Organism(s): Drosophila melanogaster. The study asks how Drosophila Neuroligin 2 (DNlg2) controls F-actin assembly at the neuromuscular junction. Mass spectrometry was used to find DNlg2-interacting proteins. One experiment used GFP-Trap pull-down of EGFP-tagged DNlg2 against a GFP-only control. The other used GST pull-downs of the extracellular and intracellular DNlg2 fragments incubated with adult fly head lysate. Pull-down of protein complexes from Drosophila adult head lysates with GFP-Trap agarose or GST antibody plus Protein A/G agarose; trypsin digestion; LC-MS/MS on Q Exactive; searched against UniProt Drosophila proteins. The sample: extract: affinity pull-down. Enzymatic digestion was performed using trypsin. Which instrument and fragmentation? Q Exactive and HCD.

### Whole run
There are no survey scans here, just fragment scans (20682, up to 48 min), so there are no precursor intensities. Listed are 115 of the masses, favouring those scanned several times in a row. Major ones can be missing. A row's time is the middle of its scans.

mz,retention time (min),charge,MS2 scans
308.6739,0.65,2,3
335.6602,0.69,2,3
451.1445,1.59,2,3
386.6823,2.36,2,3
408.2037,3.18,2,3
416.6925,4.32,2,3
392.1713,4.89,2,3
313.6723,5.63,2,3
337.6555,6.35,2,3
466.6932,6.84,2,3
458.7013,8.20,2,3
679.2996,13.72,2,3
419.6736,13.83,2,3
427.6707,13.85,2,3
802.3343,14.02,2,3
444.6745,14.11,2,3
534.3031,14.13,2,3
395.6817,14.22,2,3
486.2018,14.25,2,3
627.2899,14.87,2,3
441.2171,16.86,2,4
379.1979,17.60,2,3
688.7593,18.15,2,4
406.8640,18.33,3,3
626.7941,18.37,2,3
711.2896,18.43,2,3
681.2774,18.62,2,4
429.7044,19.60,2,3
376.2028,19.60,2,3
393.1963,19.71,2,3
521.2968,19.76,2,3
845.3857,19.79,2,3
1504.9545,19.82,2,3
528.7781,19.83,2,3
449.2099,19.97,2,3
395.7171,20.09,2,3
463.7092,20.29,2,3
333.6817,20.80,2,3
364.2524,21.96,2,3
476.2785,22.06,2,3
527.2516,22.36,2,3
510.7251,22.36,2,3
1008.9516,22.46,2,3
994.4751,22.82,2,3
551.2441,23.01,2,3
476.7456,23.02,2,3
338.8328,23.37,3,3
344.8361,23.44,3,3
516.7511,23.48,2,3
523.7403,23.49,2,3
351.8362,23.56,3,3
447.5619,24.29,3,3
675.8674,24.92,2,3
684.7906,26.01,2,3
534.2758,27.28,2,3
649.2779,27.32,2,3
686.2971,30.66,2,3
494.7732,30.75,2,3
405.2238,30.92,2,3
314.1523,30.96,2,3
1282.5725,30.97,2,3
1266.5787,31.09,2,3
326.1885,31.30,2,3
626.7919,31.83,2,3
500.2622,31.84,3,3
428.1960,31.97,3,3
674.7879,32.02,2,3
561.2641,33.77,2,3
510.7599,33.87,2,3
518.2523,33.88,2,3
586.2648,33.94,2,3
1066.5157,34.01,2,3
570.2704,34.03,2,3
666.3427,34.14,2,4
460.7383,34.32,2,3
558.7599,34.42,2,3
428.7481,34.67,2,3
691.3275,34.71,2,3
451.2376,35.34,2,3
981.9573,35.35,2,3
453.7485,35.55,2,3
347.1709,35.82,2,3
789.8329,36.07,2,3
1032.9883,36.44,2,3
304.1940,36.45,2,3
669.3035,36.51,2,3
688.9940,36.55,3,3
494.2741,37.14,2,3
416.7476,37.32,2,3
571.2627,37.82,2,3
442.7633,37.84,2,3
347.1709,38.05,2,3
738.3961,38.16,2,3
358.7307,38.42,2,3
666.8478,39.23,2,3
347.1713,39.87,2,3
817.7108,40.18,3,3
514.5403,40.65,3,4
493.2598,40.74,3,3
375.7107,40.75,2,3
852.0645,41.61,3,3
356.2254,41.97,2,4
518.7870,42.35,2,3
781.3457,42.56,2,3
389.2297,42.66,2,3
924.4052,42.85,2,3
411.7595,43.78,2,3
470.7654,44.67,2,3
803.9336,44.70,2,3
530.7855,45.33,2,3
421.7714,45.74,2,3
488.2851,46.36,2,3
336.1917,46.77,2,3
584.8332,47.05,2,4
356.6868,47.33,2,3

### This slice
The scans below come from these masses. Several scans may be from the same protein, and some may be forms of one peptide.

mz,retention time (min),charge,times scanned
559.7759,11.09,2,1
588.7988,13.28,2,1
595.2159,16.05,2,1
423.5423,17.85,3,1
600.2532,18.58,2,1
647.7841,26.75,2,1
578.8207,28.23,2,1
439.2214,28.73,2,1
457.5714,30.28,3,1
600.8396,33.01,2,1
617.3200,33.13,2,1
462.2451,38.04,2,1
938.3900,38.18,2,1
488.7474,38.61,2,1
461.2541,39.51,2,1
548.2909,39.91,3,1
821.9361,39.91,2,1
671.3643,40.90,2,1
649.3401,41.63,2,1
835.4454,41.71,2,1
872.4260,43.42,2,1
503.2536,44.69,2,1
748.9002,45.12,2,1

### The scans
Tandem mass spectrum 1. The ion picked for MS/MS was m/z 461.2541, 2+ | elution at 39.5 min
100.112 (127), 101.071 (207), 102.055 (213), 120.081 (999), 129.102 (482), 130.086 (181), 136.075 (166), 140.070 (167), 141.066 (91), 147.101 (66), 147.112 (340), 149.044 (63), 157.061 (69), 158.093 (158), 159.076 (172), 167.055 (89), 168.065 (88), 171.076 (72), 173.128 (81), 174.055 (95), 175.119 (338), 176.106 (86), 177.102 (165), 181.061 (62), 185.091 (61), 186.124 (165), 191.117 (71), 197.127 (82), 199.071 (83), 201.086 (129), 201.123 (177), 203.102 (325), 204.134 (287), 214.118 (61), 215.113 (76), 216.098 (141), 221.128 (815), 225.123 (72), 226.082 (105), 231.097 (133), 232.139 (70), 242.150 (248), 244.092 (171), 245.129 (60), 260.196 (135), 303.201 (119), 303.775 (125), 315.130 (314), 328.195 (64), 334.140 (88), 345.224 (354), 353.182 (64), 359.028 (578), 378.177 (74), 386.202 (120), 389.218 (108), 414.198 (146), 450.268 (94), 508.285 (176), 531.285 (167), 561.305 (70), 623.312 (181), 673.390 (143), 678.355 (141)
Peaks accounted for: 147.112 y1 +K | 204.134 y2 +G | 303.201 y3 +V | 450.268 y4 +F | 231.097 b2 +TE | 129.102 y1-H2O | 130.086 y1-NH3 | 186.124 y2-H2O | 561.305 y5-NH3 | 203.102 a2 | 389.218 internal LQF | 101.071 imm. Q | 102.055 imm. E | 120.081 imm. F
Assignment: TELQFVGK - 0.85
Protein: Probable phosphorylase b kinase regulatory subunit beta (CG8475, Q9VLS1)

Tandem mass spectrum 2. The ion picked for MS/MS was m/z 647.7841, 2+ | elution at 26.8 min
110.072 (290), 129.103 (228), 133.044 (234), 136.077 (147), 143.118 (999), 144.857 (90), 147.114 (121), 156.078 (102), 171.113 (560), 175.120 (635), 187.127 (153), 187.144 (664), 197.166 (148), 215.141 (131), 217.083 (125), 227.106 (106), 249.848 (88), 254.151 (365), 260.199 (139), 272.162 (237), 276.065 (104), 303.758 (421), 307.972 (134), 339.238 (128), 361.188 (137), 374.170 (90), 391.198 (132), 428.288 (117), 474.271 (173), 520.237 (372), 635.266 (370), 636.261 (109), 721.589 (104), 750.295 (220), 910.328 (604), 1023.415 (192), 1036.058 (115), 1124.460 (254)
Peaks accounted for: 175.120 y1 +R | 391.198 y3 +SE | 520.237 y4 +E | 635.266 y5 +D | 750.295 y6 +D | 910.328 y7 +C[Carbamidomethyl] | 1023.415 y8 +L | 1124.460 y9 +T | 171.113 b2 +AV | 272.162 b3 +T | 374.170 y3-NH3 | 254.151 b3-H2O | 143.118 a2 | 187.144 internal TL-CO | 215.141 internal TL | 217.083 internal ES | 276.065 internal C[Carbamidomethyl]D | 133.044 imm. C(cam)
Assignment: AVTLC[Carbamidomethyl]DDESER - 0.99
Protein: Muscle-specific protein 300 kDa (Msp300, M9MRD1)

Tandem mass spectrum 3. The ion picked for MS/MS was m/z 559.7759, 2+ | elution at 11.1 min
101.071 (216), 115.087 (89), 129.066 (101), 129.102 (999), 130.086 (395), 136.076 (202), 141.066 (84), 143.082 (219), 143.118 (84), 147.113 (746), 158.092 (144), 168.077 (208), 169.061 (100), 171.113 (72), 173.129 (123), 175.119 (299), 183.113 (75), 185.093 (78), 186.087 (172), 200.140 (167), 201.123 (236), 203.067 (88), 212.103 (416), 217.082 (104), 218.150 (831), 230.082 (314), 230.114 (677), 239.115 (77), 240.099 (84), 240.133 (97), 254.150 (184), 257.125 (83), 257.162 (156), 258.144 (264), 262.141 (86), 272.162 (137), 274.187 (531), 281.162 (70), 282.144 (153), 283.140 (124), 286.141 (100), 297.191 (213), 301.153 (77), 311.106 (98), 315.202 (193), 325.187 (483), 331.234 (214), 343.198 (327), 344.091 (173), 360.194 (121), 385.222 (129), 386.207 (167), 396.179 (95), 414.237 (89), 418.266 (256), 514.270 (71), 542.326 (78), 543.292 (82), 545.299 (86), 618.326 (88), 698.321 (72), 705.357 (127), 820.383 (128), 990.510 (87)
Peaks accounted for: 147.113 y1 +K | 618.326 y5 | 705.357 y6 +S | 820.383 y7 +D | 186.087 b2 +QG | 129.102 y1-H2O | 130.086 y1-NH3 | 257.162 y2-H2O | 258.144 y2-NH3 | 385.222 y3-H2O | 386.207 y3-NH3 | 514.270 y4-NH3 | 301.153 y5-NH3(2+) | 168.077 b2-H2O | 169.061 b2-NH3 | 281.162 b3-H2O | 282.144 b3-NH3 | 698.321 b7-H2O | 101.071 a1 | 158.092 a2 | 286.141 internal GLD
Assignment: QGLDSSQQQK - 0.99
Protein: Muscle-specific protein 300 kDa (Msp300, M9MRD1)

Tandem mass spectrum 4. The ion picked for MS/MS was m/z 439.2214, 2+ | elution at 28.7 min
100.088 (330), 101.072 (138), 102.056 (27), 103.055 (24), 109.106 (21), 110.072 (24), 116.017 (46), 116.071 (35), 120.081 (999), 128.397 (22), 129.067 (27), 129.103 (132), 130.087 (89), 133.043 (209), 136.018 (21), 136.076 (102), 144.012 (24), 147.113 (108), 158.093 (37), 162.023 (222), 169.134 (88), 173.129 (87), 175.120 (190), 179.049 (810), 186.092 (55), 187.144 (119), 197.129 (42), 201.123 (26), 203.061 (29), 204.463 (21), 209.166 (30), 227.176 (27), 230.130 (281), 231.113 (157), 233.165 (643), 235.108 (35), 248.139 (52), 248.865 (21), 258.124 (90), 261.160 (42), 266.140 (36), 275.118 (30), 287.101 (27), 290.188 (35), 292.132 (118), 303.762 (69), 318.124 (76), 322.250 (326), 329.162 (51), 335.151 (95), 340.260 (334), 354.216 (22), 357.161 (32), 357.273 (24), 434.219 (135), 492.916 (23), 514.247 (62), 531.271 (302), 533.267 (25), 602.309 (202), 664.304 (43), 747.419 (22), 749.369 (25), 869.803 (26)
Peaks accounted for: 175.120 y1 +R | 335.151 y2 +C[Carbamidomethyl] | 434.219 y3 +V | 531.271 y4 +P | 266.140 y4(2+) | 602.309 y5 +A | 158.093 y1-NH3 | 318.124 y2-NH3 | 514.247 y4-NH3 | 258.124 b2-H2O | 329.162 b3-H2O | 101.072 a1 | 248.139 a2 | 357.161 internal PVC[Carbamidomethyl] | 120.081 imm. F | 133.043 imm. C(cam)
Assignment: QFAPVC[Carbamidomethyl]R - 0.99
Protein: Papilin (Ppn, Q868Z9)

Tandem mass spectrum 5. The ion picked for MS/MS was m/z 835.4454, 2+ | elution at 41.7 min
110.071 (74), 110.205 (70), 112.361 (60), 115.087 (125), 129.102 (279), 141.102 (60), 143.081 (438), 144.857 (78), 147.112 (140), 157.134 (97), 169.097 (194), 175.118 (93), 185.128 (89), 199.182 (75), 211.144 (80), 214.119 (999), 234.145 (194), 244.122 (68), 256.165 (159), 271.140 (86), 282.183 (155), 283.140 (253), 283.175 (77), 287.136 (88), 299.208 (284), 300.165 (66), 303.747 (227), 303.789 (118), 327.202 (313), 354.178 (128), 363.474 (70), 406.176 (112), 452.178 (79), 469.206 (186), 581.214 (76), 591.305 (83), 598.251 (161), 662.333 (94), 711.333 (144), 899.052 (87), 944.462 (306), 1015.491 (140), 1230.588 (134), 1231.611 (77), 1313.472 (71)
Peaks accounted for: 147.112 y1 +K | 234.145 y2 +S | 591.305 y5 +DEI | 662.333 y6 +A | 944.462 y9 +PAN | 1015.491 y10 +A | 1230.588 y13 +GSA | 143.081 b2 +AA | 214.119 b3 +A | 327.202 b4 +L | 129.102 y1-H2O | 115.087 a2 | 299.208 a4 | 141.102 internal AP-CO | 157.134 internal AL-CO | 169.097 internal AP | 185.128 internal AL | 256.165 internal AAL | 283.140 internal PAN | 287.136 internal GSAA | 354.178 internal APAN | 469.206 internal PANAD
Assignment: AAALLGSAAPANADEISK - 0.99
Protein: Muscle-specific protein 300 kDa (Msp300, M9MRD1)

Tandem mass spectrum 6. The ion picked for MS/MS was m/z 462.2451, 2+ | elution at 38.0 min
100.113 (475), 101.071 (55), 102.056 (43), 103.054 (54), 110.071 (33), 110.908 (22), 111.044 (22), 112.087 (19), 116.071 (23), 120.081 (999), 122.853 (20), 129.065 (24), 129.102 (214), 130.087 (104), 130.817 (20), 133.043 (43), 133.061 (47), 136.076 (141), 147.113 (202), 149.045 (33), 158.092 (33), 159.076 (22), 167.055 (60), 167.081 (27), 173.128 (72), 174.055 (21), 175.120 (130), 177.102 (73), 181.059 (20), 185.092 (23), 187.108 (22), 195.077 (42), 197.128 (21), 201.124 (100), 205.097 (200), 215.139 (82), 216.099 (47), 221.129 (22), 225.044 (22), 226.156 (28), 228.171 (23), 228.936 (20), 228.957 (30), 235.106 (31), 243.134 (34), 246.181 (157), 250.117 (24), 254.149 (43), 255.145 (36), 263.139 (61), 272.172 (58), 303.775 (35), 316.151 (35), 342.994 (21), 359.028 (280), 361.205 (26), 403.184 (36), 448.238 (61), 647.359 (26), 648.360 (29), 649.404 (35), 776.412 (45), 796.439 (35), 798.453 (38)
Peaks accounted for: 147.113 y1 +K | 246.181 y2 +V | 361.205 y3 +D | 448.238 y4 +S | 648.360 y6 +SL | 776.412 y8 +GA | 205.097 b2 +FG | 129.102 y1-H2O | 130.087 y1-NH3 | 228.171 y2-H2O | 177.102 a2 | 216.099 internal GAS | 316.151 internal LSD | 403.184 internal SLSD | 120.081 imm. F
Assignment: FGASLSDVK - 0.99
Protein: Muscle-specific protein 300 kDa (Msp300, M9MRD1)

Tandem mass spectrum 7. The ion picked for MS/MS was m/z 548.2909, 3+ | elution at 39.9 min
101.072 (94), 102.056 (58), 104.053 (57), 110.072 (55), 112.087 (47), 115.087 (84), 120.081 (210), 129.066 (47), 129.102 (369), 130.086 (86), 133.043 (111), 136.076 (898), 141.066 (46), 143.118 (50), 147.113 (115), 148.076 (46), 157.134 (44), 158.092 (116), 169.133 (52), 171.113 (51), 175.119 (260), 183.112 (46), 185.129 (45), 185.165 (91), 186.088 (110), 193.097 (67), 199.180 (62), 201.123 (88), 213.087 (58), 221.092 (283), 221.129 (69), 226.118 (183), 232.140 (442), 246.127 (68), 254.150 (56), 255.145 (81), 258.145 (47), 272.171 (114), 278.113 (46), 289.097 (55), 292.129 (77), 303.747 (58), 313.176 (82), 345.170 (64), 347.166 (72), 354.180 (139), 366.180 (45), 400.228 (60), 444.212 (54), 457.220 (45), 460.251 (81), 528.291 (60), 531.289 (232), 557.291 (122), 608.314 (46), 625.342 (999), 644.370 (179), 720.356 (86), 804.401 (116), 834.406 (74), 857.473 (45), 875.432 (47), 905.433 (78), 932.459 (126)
Peaks accounted for: 175.119 y1 +R | 272.171 y2 +P | 400.228 y3 +Q | 528.291 y4 +Q | 625.342 y5 +P | 313.176 y5(2+) | 444.212 b4 | 557.291 b5 +L | 720.356 b6 +Y | 834.406 b7 +N | 905.433 b8 +A | 158.092 y1-NH3 | 255.145 y2-NH3 | 608.314 y5-NH3 | 183.112 b2-NH3 | 157.134 internal AI-CO | 185.129 internal AI | 186.088 internal NA | 226.118 internal PQ | 278.113 internal YN | 354.180 internal PQQ | 101.072 imm. Q | 102.056 imm. E | 112.087 imm. R-NH3 | 136.076 imm. Y
Assignment: KAEDLYNAIPQQPR - 0.99
Protein: Muscle-specific protein 300 kDa (Msp300, M9MRD1)

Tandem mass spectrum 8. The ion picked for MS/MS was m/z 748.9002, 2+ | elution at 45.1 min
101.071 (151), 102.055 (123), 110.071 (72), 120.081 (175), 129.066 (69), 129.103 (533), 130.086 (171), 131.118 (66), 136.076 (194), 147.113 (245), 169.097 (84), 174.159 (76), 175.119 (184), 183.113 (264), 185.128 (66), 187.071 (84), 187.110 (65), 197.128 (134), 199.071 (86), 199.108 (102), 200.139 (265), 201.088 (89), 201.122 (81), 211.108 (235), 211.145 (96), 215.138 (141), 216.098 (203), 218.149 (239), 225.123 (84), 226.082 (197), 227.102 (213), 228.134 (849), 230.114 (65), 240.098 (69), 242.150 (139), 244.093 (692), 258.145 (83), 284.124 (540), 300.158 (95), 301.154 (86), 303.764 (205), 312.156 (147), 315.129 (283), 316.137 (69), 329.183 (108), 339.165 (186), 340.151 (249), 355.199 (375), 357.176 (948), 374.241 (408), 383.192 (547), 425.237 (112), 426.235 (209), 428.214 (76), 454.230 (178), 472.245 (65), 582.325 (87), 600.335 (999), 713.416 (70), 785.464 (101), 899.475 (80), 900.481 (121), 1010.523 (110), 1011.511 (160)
Peaks accounted for: 147.113 y1 +K | 218.149 y2 +A | 374.241 y4 +GV | 600.335 y6 +PE | 713.416 y7 +L | 899.475 y9 +DA | 228.134 b2 +IN | 357.176 b3 +E | 129.103 y1-H2O | 130.086 y1-NH3 | 201.122 y2-NH3 | 582.325 y6-H2O | 1010.523 y10-NH3 | 211.108 b2-NH3 | 339.165 b3-H2O | 340.151 b3-NH3 | 200.139 a2 | 329.183 a3 | 185.128 internal AL | 187.071 internal DA | 199.108 internal PE-CO | 211.145 internal LP | 216.098 internal NE-CO | 226.082 internal NE-H2O | 227.102 internal PE | 242.150 internal IQ | 244.093 internal NE | 284.124 internal PEG | 315.129 internal QDA | 383.192 internal PEGV | 428.214 internal IQDA | 454.230 internal PEGVA | 101.071 imm. Q | 102.055 imm. E
Assignment: INEIQDALPEGVAK - 0.99
Protein: Muscle-specific protein 300 kDa (Msp300, M9MRD1)

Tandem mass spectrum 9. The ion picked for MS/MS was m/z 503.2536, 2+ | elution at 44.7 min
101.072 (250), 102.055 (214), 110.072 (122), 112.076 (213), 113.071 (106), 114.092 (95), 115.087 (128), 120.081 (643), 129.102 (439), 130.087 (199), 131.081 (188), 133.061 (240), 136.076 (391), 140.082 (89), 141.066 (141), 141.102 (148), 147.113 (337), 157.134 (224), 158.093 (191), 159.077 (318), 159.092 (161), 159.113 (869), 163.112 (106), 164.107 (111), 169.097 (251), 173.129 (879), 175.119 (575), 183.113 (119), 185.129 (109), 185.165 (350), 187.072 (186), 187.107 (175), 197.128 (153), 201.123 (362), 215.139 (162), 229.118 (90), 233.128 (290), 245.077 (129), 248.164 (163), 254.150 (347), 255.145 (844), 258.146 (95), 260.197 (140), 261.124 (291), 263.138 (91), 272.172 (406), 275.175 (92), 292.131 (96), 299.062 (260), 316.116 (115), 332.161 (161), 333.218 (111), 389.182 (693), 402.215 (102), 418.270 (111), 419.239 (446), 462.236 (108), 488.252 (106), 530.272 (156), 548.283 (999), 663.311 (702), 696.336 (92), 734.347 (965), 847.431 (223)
Peaks accounted for: 175.119 y1 +R | 272.172 y2 +P | 419.239 y3 +F | 548.283 y4 +E | 663.311 y5 +D | 332.161 y5(2+) | 847.431 y7 +LA | 159.077 b2 +AS | 158.093 y1-NH3 | 255.145 y2-NH3 | 402.215 y3-NH3 | 530.272 y4-H2O | 141.066 b2-H2O | 254.150 b3-H2O | 131.081 a2 | 157.134 internal LA-CO | 173.129 internal SL-CO | 183.113 internal SL-H2O | 185.129 internal LA | 187.072 internal AD | 201.123 internal SL | 245.077 internal DE | 316.116 internal ADE | 102.055 imm. E | 120.081 imm. F
Assignment: ASLADEFPR - 0.99
Protein: Muscle-specific protein 300 kDa (Msp300, M9MRD1)

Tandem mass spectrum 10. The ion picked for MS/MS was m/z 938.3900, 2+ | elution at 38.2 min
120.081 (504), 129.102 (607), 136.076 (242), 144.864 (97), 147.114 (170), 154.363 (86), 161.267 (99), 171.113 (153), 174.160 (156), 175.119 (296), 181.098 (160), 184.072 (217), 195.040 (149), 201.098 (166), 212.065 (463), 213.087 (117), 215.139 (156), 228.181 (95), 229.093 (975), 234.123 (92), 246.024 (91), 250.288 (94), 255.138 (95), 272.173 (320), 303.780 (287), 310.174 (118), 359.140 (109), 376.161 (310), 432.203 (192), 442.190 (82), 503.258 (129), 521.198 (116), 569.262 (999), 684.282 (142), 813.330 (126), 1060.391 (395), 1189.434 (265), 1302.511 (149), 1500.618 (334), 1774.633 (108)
Peaks accounted for: 175.119 y1 +R | 272.173 y2 +P | 432.203 y3 +C[Carbamidomethyl] | 569.262 y4 +H | 684.282 y5 +D | 813.330 y6 +E | 1060.391 y8 +SC[Carbamidomethyl] | 1189.434 y9 +E | 1302.511 y10 +L | 1500.618 y12 +PT | 229.093 b2 +NN | 376.161 b3 +F | 212.065 b2-NH3 | 359.140 b3-NH3 | 201.098 a2 | 215.139 internal TL | 120.081 imm. F
Assignment: NNFPTLESC[Carbamidomethyl]EDHC[Carbamidomethyl]PR - 0.99
Protein: Papilin (Ppn, Q868Z9)

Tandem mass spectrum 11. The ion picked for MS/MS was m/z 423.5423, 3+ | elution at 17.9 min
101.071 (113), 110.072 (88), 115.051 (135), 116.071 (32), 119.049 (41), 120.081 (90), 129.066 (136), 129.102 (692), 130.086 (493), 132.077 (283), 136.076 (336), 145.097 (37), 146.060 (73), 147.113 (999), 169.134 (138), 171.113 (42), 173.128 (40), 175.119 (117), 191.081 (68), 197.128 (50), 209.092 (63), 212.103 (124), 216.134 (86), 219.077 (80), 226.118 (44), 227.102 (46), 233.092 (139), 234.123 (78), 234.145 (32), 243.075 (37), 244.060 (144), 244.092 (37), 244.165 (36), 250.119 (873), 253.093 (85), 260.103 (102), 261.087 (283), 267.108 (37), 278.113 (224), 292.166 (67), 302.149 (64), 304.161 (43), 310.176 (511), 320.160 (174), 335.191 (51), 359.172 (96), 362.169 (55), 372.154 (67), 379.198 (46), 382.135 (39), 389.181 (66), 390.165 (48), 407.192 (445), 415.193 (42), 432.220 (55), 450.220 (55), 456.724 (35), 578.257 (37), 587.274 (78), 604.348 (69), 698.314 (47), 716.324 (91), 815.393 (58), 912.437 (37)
Peaks accounted for: 147.113 y1 +K | 234.145 y2 +S | 335.191 y3 +T | 450.220 y4 +D | 587.274 y5 +H | 716.324 y6 +E | 815.393 y7 +V | 912.437 y8 +P | 456.724 y8(2+) | 578.257 y11(2+) +GAD | 171.113 b2 +IG | 129.102 y1-H2O | 130.086 y1-NH3 | 216.134 y2-H2O | 698.314 y6-H2O | 244.092 internal GAD | 382.135 internal EHD | 110.072 imm. H
Assignment: IGADPVEHDTSK - 0.99
Protein: Papilin (Ppn, Q868Z9)

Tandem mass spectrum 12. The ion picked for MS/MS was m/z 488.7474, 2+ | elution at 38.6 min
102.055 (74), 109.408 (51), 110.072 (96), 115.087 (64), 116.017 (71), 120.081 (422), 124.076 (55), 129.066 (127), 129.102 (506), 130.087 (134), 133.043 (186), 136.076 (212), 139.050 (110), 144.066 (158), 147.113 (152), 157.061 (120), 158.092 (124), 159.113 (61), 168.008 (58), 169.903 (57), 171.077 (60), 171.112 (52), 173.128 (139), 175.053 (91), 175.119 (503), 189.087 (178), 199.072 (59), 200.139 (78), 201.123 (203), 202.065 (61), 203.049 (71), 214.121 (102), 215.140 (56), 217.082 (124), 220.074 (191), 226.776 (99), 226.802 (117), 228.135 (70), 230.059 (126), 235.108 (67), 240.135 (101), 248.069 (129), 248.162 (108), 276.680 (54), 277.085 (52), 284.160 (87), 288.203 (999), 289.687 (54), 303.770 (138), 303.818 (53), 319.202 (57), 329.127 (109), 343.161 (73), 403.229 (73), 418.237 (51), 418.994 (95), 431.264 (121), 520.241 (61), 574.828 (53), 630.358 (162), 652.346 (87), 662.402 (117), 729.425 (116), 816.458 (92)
Peaks accounted for: 175.119 y1 +R | 288.203 y2 +I | 403.229 y3 +D | 630.358 y5 +NI | 729.425 y6 +V | 816.458 y7 +S | 248.069 b2 +C[Carbamidomethyl]S | 158.092 y1-NH3 | 230.059 b2-H2O | 329.127 b3-H2O | 133.043 a1 | 220.074 a2 | 343.161 internal NID
Assignment: C[Carbamidomethyl]SVNIDIR - 0.90
Protein: Papilin (Ppn, Q868Z9)

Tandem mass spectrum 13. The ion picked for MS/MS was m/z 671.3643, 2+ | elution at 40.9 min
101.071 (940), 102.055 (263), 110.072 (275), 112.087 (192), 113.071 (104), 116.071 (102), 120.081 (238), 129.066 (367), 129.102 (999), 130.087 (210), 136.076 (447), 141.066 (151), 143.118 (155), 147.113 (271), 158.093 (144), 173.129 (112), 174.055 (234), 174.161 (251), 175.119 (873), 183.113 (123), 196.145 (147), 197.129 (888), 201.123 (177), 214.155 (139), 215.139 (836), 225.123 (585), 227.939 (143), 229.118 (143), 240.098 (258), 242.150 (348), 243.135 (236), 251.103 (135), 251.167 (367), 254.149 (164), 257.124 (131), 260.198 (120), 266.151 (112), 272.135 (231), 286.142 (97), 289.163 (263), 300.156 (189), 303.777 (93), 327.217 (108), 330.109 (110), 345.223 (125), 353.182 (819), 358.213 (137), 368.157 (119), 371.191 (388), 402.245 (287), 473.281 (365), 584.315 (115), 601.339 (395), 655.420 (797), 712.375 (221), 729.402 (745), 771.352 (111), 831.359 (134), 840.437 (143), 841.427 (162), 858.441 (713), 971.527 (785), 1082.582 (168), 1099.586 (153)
Peaks accounted for: 175.119 y1 +R | 289.163 y2 +N | 402.245 y3 +L | 473.281 y4 +A | 601.339 y5 +Q | 729.402 y6 +Q | 858.441 y7 +E | 971.527 y8 +L | 1099.586 y9 +Q | 243.135 b2 +EL | 371.191 b3 +Q | 158.093 y1-NH3 | 272.135 y2-NH3 | 584.315 y5-NH3 | 712.375 y6-NH3 | 840.437 y7-H2O | 841.427 y7-NH3 | 225.123 b2-H2O | 353.182 b3-H2O | 102.055 a1 | 215.139 a2 | 214.155 internal LQ-CO | 242.150 internal LQ | 257.124 internal QQ | 101.071 imm. Q | 112.087 imm. R-NH3
Assignment: ELQLEQQALNR - 0.90
Protein: Muscle-specific protein 300 kDa (Msp300, M9MRD1)

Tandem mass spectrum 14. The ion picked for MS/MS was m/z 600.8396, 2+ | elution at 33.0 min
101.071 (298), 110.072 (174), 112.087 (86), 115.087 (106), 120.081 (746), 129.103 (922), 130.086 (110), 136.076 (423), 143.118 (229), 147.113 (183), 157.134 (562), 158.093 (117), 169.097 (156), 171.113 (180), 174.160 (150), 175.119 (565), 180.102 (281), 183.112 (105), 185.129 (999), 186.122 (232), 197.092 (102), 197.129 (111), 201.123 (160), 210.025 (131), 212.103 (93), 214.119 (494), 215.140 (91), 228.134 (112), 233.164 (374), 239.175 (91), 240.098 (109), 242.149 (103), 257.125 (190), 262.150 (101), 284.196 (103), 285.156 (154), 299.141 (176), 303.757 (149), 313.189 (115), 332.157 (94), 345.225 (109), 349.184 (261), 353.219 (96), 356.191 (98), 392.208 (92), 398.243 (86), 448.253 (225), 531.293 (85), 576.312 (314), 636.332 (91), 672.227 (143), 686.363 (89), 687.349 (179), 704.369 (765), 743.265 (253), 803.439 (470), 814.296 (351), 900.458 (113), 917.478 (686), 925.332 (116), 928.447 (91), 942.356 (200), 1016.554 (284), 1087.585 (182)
Peaks accounted for: 175.119 y1 +R | 262.150 y2 +S | 349.184 y3 +S | 448.253 y4 +V | 576.312 y5 +Q | 704.369 y6 +Q | 803.439 y7 +V | 917.478 y8 +N | 1016.554 y9 +V | 1087.585 y10 +A | 185.129 b2 +IA | 284.196 b3 +V | 398.243 b4 +N | 158.093 y1-NH3 | 332.157 y3-NH3 | 686.363 y6-H2O | 687.349 y6-NH3 | 900.458 y8-NH3 | 157.134 a2 | 143.118 internal AV-CO | 171.113 internal AV | 186.122 internal VN-CO | 214.119 internal VN | 228.134 internal VQ | 257.125 internal QQ | 285.156 internal AVN | 313.189 internal VNV | 356.191 internal VQQ | 101.071 imm. Q | 112.087 imm. R-NH3
Assignment: IAVNVQQVSSR - 0.99
Protein: Muscle-specific protein 300 kDa (Msp300, M9MRD1)

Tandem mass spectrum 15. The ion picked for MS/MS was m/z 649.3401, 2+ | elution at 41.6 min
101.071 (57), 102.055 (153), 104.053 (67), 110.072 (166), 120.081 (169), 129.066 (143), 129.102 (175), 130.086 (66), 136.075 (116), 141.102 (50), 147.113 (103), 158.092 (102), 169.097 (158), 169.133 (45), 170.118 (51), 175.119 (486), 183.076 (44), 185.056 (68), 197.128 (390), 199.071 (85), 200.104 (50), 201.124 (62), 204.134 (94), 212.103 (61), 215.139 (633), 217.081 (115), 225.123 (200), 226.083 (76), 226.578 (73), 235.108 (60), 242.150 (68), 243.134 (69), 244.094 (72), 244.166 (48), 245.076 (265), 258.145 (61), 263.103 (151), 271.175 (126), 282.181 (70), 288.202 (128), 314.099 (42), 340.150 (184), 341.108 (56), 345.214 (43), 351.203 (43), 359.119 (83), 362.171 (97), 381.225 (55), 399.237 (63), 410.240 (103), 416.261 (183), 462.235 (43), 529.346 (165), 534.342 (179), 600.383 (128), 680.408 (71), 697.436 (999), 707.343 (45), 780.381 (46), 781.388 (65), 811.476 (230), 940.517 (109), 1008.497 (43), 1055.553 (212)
Peaks accounted for: 175.119 y1 +R | 288.202 y2 +L | 416.261 y3 +Q | 529.346 y4 +I | 600.383 y5 +A | 697.436 y6 +P | 811.476 y7 +N | 940.517 y8 +E | 1055.553 y9 +D | 243.134 b2 +EI | 158.092 y1-NH3 | 271.175 y2-NH3 | 399.237 y3-NH3 | 680.408 y6-NH3 | 225.123 b2-H2O | 340.150 b3-H2O | 102.055 a1 | 215.139 a2 | 141.102 internal PA-CO | 169.097 internal PA | 212.103 internal NP | 217.081 internal DE-CO | 226.083 internal EN-H2O | 242.150 internal IQ | 244.094 internal EN | 245.076 internal DE | 282.181 internal PAI | 341.108 internal DEN-H2O | 359.119 internal DEN | 410.240 internal PAIQ | 101.071 imm. Q
Assignment: EIDENPAIQLR - 0.99
Protein: Muscle-specific protein 300 kDa (Msp300, M9MRD1)

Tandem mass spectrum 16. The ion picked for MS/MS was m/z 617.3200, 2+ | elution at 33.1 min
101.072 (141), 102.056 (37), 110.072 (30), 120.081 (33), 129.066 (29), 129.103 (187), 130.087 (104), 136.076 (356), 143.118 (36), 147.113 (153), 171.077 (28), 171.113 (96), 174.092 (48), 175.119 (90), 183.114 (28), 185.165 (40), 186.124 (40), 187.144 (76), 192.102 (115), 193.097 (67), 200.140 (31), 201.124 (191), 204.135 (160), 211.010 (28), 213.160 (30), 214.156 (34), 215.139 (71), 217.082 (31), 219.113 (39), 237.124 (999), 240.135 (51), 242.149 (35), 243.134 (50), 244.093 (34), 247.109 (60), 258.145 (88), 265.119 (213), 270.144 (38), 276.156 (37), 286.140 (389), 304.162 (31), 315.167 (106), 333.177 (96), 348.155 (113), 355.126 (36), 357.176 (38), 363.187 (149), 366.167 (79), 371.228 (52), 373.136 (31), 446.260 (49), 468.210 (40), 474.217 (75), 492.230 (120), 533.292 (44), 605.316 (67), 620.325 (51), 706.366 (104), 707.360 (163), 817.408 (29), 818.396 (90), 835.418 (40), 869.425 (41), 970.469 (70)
Peaks accounted for: 147.113 y1 +K | 204.135 y2 +G | 333.177 y3 +E | 446.260 y4 +L | 533.292 y5 +S | 620.325 y6 +S | 707.360 y7 +S | 835.418 y8 +Q | 171.113 b2 +LG | 286.140 b3 +D | 129.103 y1-H2O | 130.087 y1-NH3 | 186.124 y2-H2O | 315.167 y3-H2O | 817.408 y8-H2O | 818.396 y8-NH3 | 143.118 a2 | 258.145 a3 | 357.176 internal DIQ | 101.072 imm. Q | 102.056 imm. E
Assignment: LGDIQSSSLEGK - 0.99
Protein: Muscle-specific protein 300 kDa (Msp300, M9MRD1)

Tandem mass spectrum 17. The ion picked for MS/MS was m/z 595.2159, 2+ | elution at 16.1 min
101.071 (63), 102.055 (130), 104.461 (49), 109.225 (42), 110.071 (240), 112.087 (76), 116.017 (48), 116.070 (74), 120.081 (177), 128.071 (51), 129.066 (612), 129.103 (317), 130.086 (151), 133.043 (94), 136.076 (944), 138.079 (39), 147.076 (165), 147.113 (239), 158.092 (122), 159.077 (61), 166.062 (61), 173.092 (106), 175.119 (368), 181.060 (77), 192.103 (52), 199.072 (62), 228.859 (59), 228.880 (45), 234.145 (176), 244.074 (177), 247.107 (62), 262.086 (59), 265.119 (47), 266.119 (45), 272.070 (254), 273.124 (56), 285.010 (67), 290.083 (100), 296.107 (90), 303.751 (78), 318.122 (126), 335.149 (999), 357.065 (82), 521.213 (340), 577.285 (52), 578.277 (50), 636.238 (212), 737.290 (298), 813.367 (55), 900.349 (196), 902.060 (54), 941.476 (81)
Peaks accounted for: 175.119 y1 +R | 335.149 y2 +C[Carbamidomethyl] | 521.213 y4 +AD | 636.238 y5 +D | 737.290 y6 +T | 900.349 y7 +Y | 290.083 b2 +EC[Carbamidomethyl] | 158.092 y1-NH3 | 318.122 y2-NH3 | 272.070 b2-H2O | 102.055 a1 | 262.086 a2 | 247.107 internal YT-H2O | 265.119 internal YT | 112.087 imm. R-NH3 | 133.043 imm. C(cam) | 136.076 imm. Y
Assignment: EC[Carbamidomethyl]YTDADC[Carbamidomethyl]R - 0.99
Protein: Papilin (Ppn, Q868Z9)

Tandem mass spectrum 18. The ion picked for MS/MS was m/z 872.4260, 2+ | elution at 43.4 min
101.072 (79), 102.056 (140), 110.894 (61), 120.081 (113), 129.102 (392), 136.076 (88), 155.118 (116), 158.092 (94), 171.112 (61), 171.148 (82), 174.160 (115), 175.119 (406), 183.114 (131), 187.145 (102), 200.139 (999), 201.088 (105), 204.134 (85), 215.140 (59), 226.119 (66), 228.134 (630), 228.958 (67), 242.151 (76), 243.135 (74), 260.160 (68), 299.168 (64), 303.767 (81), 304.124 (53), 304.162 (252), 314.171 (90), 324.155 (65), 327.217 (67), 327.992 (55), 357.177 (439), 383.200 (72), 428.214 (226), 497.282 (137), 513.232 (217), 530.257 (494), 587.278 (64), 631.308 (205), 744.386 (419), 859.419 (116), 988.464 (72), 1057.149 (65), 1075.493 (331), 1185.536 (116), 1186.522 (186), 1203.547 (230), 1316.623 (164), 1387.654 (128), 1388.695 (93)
Peaks accounted for: 175.119 y1 +R | 304.162 y2 +E | 530.257 y4 +PE | 631.308 y5 +T | 744.386 y6 +L | 859.419 y7 +D | 988.464 y8 +E | 1075.493 y9 +S | 1203.547 y10 +Q | 1316.623 y11 +L | 228.134 b2 +NI | 357.177 b3 +E | 428.214 b4 +A | 158.092 y1-NH3 | 513.232 y4-NH3 | 1185.536 y10-H2O | 1186.522 y10-NH3 | 200.139 a2 | 187.145 internal LT-CO | 201.088 internal EA | 215.140 internal LT | 242.151 internal LQ | 243.135 internal IE | 314.171 internal IEA | 101.072 imm. Q | 102.056 imm. E
Assignment: NIEALQSEDLTPEER - 0.99
Protein: Muscle-specific protein 300 kDa (Msp300, M9MRD1)

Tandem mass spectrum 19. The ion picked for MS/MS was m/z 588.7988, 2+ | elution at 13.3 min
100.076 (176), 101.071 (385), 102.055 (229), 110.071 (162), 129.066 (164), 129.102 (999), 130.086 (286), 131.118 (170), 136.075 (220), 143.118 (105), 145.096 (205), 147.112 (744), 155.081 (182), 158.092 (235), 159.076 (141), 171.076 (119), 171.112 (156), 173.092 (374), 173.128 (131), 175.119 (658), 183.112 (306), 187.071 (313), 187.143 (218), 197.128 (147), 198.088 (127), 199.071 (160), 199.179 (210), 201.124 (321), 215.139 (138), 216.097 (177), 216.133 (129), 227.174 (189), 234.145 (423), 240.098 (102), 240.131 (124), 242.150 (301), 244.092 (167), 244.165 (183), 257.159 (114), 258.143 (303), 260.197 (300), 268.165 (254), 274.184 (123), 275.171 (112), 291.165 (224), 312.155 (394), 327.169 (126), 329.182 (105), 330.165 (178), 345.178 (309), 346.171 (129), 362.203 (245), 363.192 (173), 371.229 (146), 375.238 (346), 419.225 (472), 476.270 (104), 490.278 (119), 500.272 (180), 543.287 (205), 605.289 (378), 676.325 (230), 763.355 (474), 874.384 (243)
Peaks accounted for: 147.112 y1 +K | 234.145 y2 +S | 291.165 y3 +G | 362.203 y4 +A | 419.225 y5 +G | 605.289 y7 +GE | 676.325 y8 +A | 763.355 y9 +S | 173.092 b2 +AT | 129.102 y1-H2O | 130.086 y1-NH3 | 216.133 y2-H2O | 345.178 y4-NH3 | 874.384 y10-NH3 | 155.081 b2-H2O | 268.165 b3-H2O | 145.096 a2 | 198.088 internal SAG-H2O | 216.097 internal SAG | 244.092 internal GEG | 329.182 internal IQS | 101.071 imm. Q | 102.055 imm. E
Assignment: ATIQSAGEGAGSK - 0.99
Protein: Muscle-specific protein 300 kDa (Msp300, M9MRD1)

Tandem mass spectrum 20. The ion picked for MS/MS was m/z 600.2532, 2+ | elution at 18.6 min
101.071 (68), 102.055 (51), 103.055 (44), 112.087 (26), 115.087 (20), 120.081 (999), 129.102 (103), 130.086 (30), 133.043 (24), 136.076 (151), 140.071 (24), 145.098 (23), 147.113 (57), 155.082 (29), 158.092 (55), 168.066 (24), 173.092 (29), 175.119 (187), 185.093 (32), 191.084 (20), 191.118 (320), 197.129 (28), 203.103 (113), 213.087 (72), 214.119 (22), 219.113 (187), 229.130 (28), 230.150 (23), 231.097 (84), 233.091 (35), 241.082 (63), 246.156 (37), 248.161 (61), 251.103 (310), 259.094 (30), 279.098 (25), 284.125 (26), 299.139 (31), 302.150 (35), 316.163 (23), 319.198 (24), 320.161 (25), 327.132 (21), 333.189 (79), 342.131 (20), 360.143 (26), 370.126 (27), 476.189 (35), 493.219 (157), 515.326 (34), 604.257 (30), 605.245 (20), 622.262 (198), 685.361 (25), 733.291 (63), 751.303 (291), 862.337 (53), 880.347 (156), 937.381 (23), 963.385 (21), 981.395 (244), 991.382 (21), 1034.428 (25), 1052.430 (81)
Peaks accounted for: 175.119 y1 +R | 246.156 y2 +A | 333.189 y3 +S | 493.219 y4 +C[Carbamidomethyl] | 622.262 y5 +E | 751.303 y6 +E | 880.347 y7 +E | 981.395 y8 +T | 1052.430 y9 +A | 219.113 b2 +FA | 320.161 b3 +T | 158.092 y1-NH3 | 229.130 y2-NH3 | 316.163 y3-NH3 | 476.189 y4-NH3 | 604.257 y5-H2O | 733.291 y6-H2O | 862.337 y7-H2O | 963.385 y8-H2O | 1034.428 y9-H2O | 302.150 b3-H2O | 191.118 a2 | 145.098 internal AT-CO | 155.082 internal AT-H2O | 173.092 internal AT | 203.103 internal TE-CO | 213.087 internal TE-H2O | 231.097 internal TE | 241.082 internal EE-H2O | 259.094 internal EE | 342.131 internal TEE-H2O | 360.143 internal TEE | 102.055 imm. E | 112.087 imm. R-NH3 | 120.081 imm. F | 133.043 imm. C(cam)
Assignment: FATEEEC[Carbamidomethyl]SAR - 0.99
Protein: Papilin (Ppn, Q868Z9)

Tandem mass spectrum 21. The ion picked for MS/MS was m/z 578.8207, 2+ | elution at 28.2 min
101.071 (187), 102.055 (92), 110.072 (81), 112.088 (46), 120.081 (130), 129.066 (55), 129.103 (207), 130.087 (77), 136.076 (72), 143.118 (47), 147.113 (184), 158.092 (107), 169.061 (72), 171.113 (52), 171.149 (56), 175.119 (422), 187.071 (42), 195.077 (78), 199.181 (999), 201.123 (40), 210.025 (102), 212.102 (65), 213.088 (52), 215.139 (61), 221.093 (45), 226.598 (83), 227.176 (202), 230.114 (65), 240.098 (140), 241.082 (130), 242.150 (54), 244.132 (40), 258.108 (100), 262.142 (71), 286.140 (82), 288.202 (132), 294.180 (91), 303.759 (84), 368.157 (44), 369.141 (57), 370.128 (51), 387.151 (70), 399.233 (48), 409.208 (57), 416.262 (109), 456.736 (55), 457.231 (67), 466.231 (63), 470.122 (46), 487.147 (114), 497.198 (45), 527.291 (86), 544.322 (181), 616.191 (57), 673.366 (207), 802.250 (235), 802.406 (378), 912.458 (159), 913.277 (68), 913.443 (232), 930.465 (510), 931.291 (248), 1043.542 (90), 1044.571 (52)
Peaks accounted for: 175.119 y1 +R | 288.202 y2 +L | 416.262 y3 +Q | 544.322 y4 +Q | 673.366 y5 +E | 802.406 y6 +E | 930.465 y7 +Q | 1043.542 y8 +I | 227.176 b2 +II | 158.092 y1-NH3 | 399.233 y3-NH3 | 527.291 y4-NH3 | 912.458 y7-H2O | 913.443 y7-NH3 | 456.736 y7-H2O(2+) | 199.181 a2 | 230.114 internal QE-CO | 240.098 internal QE-H2O | 242.150 internal IQ | 258.108 internal QE | 369.141 internal QEE-H2O | 387.151 internal QEE | 101.071 imm. Q | 102.055 imm. E | 112.088 imm. R-NH3
Assignment: IIQEEQQLR - 0.99
Protein: Muscle-specific protein 300 kDa (Msp300, M9MRD1)

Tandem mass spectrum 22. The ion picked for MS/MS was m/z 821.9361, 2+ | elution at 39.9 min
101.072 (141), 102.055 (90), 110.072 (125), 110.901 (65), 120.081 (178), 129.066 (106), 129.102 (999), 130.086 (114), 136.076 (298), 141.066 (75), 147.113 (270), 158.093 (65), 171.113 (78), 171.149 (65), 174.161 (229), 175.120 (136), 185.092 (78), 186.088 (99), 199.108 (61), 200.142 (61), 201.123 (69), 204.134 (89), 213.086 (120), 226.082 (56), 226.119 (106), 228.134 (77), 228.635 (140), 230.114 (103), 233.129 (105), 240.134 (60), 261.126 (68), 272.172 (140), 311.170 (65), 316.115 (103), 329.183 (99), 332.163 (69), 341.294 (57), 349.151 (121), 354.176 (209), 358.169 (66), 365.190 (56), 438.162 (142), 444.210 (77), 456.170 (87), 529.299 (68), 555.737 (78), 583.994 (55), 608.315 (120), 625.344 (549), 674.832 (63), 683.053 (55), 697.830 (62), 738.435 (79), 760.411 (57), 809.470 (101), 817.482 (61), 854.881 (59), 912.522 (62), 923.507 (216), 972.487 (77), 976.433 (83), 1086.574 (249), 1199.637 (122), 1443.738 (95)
Same neutral mass as scan 7, in a different charge state and at about the same time. Shared peaks include that scan's b4, y1, y2 and y5.
Peaks accounted for: 175.120 y1 +R | 272.172 y2 +P | 625.344 y5 +PQQ | 738.435 y6 +I | 809.470 y7 +A | 923.507 y8 +N | 1086.574 y9 +Y | 1443.738 y12 +EDL | 200.142 b2 +KA | 329.183 b3 +E | 444.210 b4 +D | 158.093 y1-NH3 | 608.315 y5-NH3 | 311.170 b3-H2O | 316.115 internal AED | 349.151 internal YNA | 354.176 internal PQQ | 101.072 imm. Q | 102.055 imm. E | 136.076 imm. Y
Assignment: KAEDLYNAIPQQPR - 0.90
Protein: Muscle-specific protein 300 kDa (Msp300, M9MRD1)

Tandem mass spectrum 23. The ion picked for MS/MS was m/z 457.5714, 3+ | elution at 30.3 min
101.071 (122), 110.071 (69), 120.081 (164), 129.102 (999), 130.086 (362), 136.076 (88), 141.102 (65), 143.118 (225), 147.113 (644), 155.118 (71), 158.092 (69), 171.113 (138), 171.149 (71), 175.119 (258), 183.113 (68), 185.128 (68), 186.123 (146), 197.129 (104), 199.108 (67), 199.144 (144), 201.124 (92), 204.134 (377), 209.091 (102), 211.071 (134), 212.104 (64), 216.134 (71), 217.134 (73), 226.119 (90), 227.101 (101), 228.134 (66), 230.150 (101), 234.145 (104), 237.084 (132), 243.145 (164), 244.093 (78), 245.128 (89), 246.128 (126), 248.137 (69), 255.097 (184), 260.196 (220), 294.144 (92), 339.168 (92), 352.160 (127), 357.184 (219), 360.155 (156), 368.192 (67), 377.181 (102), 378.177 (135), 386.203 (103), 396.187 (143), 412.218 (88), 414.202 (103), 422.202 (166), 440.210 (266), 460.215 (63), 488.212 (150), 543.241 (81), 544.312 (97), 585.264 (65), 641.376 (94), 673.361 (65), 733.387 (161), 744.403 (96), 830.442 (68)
Peaks accounted for: 147.113 y1 +K | 733.387 y6 | 830.442 y7 +P | 243.145 b2 +NK | 357.184 b3 +N | 368.192 b7(2+) | 129.102 y1-H2O | 130.086 y1-NH3 | 226.119 b2-NH3 | 360.155 internal PFD | 396.187 internal NPSP | 488.212 internal PFDQ | 585.264 internal PPFDQ | 101.071 imm. Q | 120.081 imm. F
Assignment: NKNPSPPFDQVK - 0.99
Protein: Importin subunit alpha (Pen, P52295)

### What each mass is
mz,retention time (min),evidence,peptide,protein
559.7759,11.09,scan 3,QGLDSSQQQK,Msp300
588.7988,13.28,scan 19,ATIQSAGEGAGSK,Msp300
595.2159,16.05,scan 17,EC[Carbamidomethyl]YTDADC[Carbamidomethyl]R,Ppn
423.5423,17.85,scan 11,IGADPVEHDTSK,Ppn
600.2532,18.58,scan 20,FATEEEC[Carbamidomethyl]SAR,Ppn
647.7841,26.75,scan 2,AVTLC[Carbamidomethyl]DDESER,Msp300
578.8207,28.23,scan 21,IIQEEQQLR,Msp300
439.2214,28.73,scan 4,QFAPVC[Carbamidomethyl]R,Ppn
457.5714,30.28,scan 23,NKNPSPPFDQVK,Pen
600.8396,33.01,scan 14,IAVNVQQVSSR,Msp300
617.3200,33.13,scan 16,LGDIQSSSLEGK,Msp300
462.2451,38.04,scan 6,FGASLSDVK,Msp300
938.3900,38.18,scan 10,NNFPTLESC[Carbamidomethyl]EDHC[Carbamidomethyl]PR,Ppn
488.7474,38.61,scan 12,C[Carbamidomethyl]SVNIDIR,Ppn
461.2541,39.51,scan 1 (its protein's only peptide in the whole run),TELQFVGK,CG8475 (rests on one peptide)
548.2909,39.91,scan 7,KAEDLYNAIPQQPR,Msp300
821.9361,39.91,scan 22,KAEDLYNAIPQQPR,Msp300
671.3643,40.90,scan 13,ELQLEQQALNR,Msp300
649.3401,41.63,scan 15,EIDENPAIQLR,Msp300
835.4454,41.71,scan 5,AAALLGSAAPANADEISK,Msp300
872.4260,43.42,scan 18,NIEALQSEDLTPEER,Msp300
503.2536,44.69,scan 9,ASLADEFPR,Msp300
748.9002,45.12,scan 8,INEIQDALPEGVAK,Msp300

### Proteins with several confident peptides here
- Scans 2, 3, 5, 6, 7, 8, 9, 13, 14, 15, 16, 18, 19, 21 and 22: 14 peptides of Muscle-specific protein 300 kDa (Msp300, M9MRD1). These scans cover residues 1622-1632, 2057-2071, 2516-2526, 2692-2705, 3390-3400, 4238-4255, 4326-4339, 4376-4384, 4467-4477, 4758-4766, 5376-5388, 6043-6054, 8218-8227 and 8318-8326 of its 12345 residues.
- Scans 4, 10, 11, 12, 17 and 20: 6 peptides of Papilin (Ppn, Q868Z9). These scans cover residues 1828-1842, 2041-2070, 2445-2451 and 2472-2480 of its 2898 residues.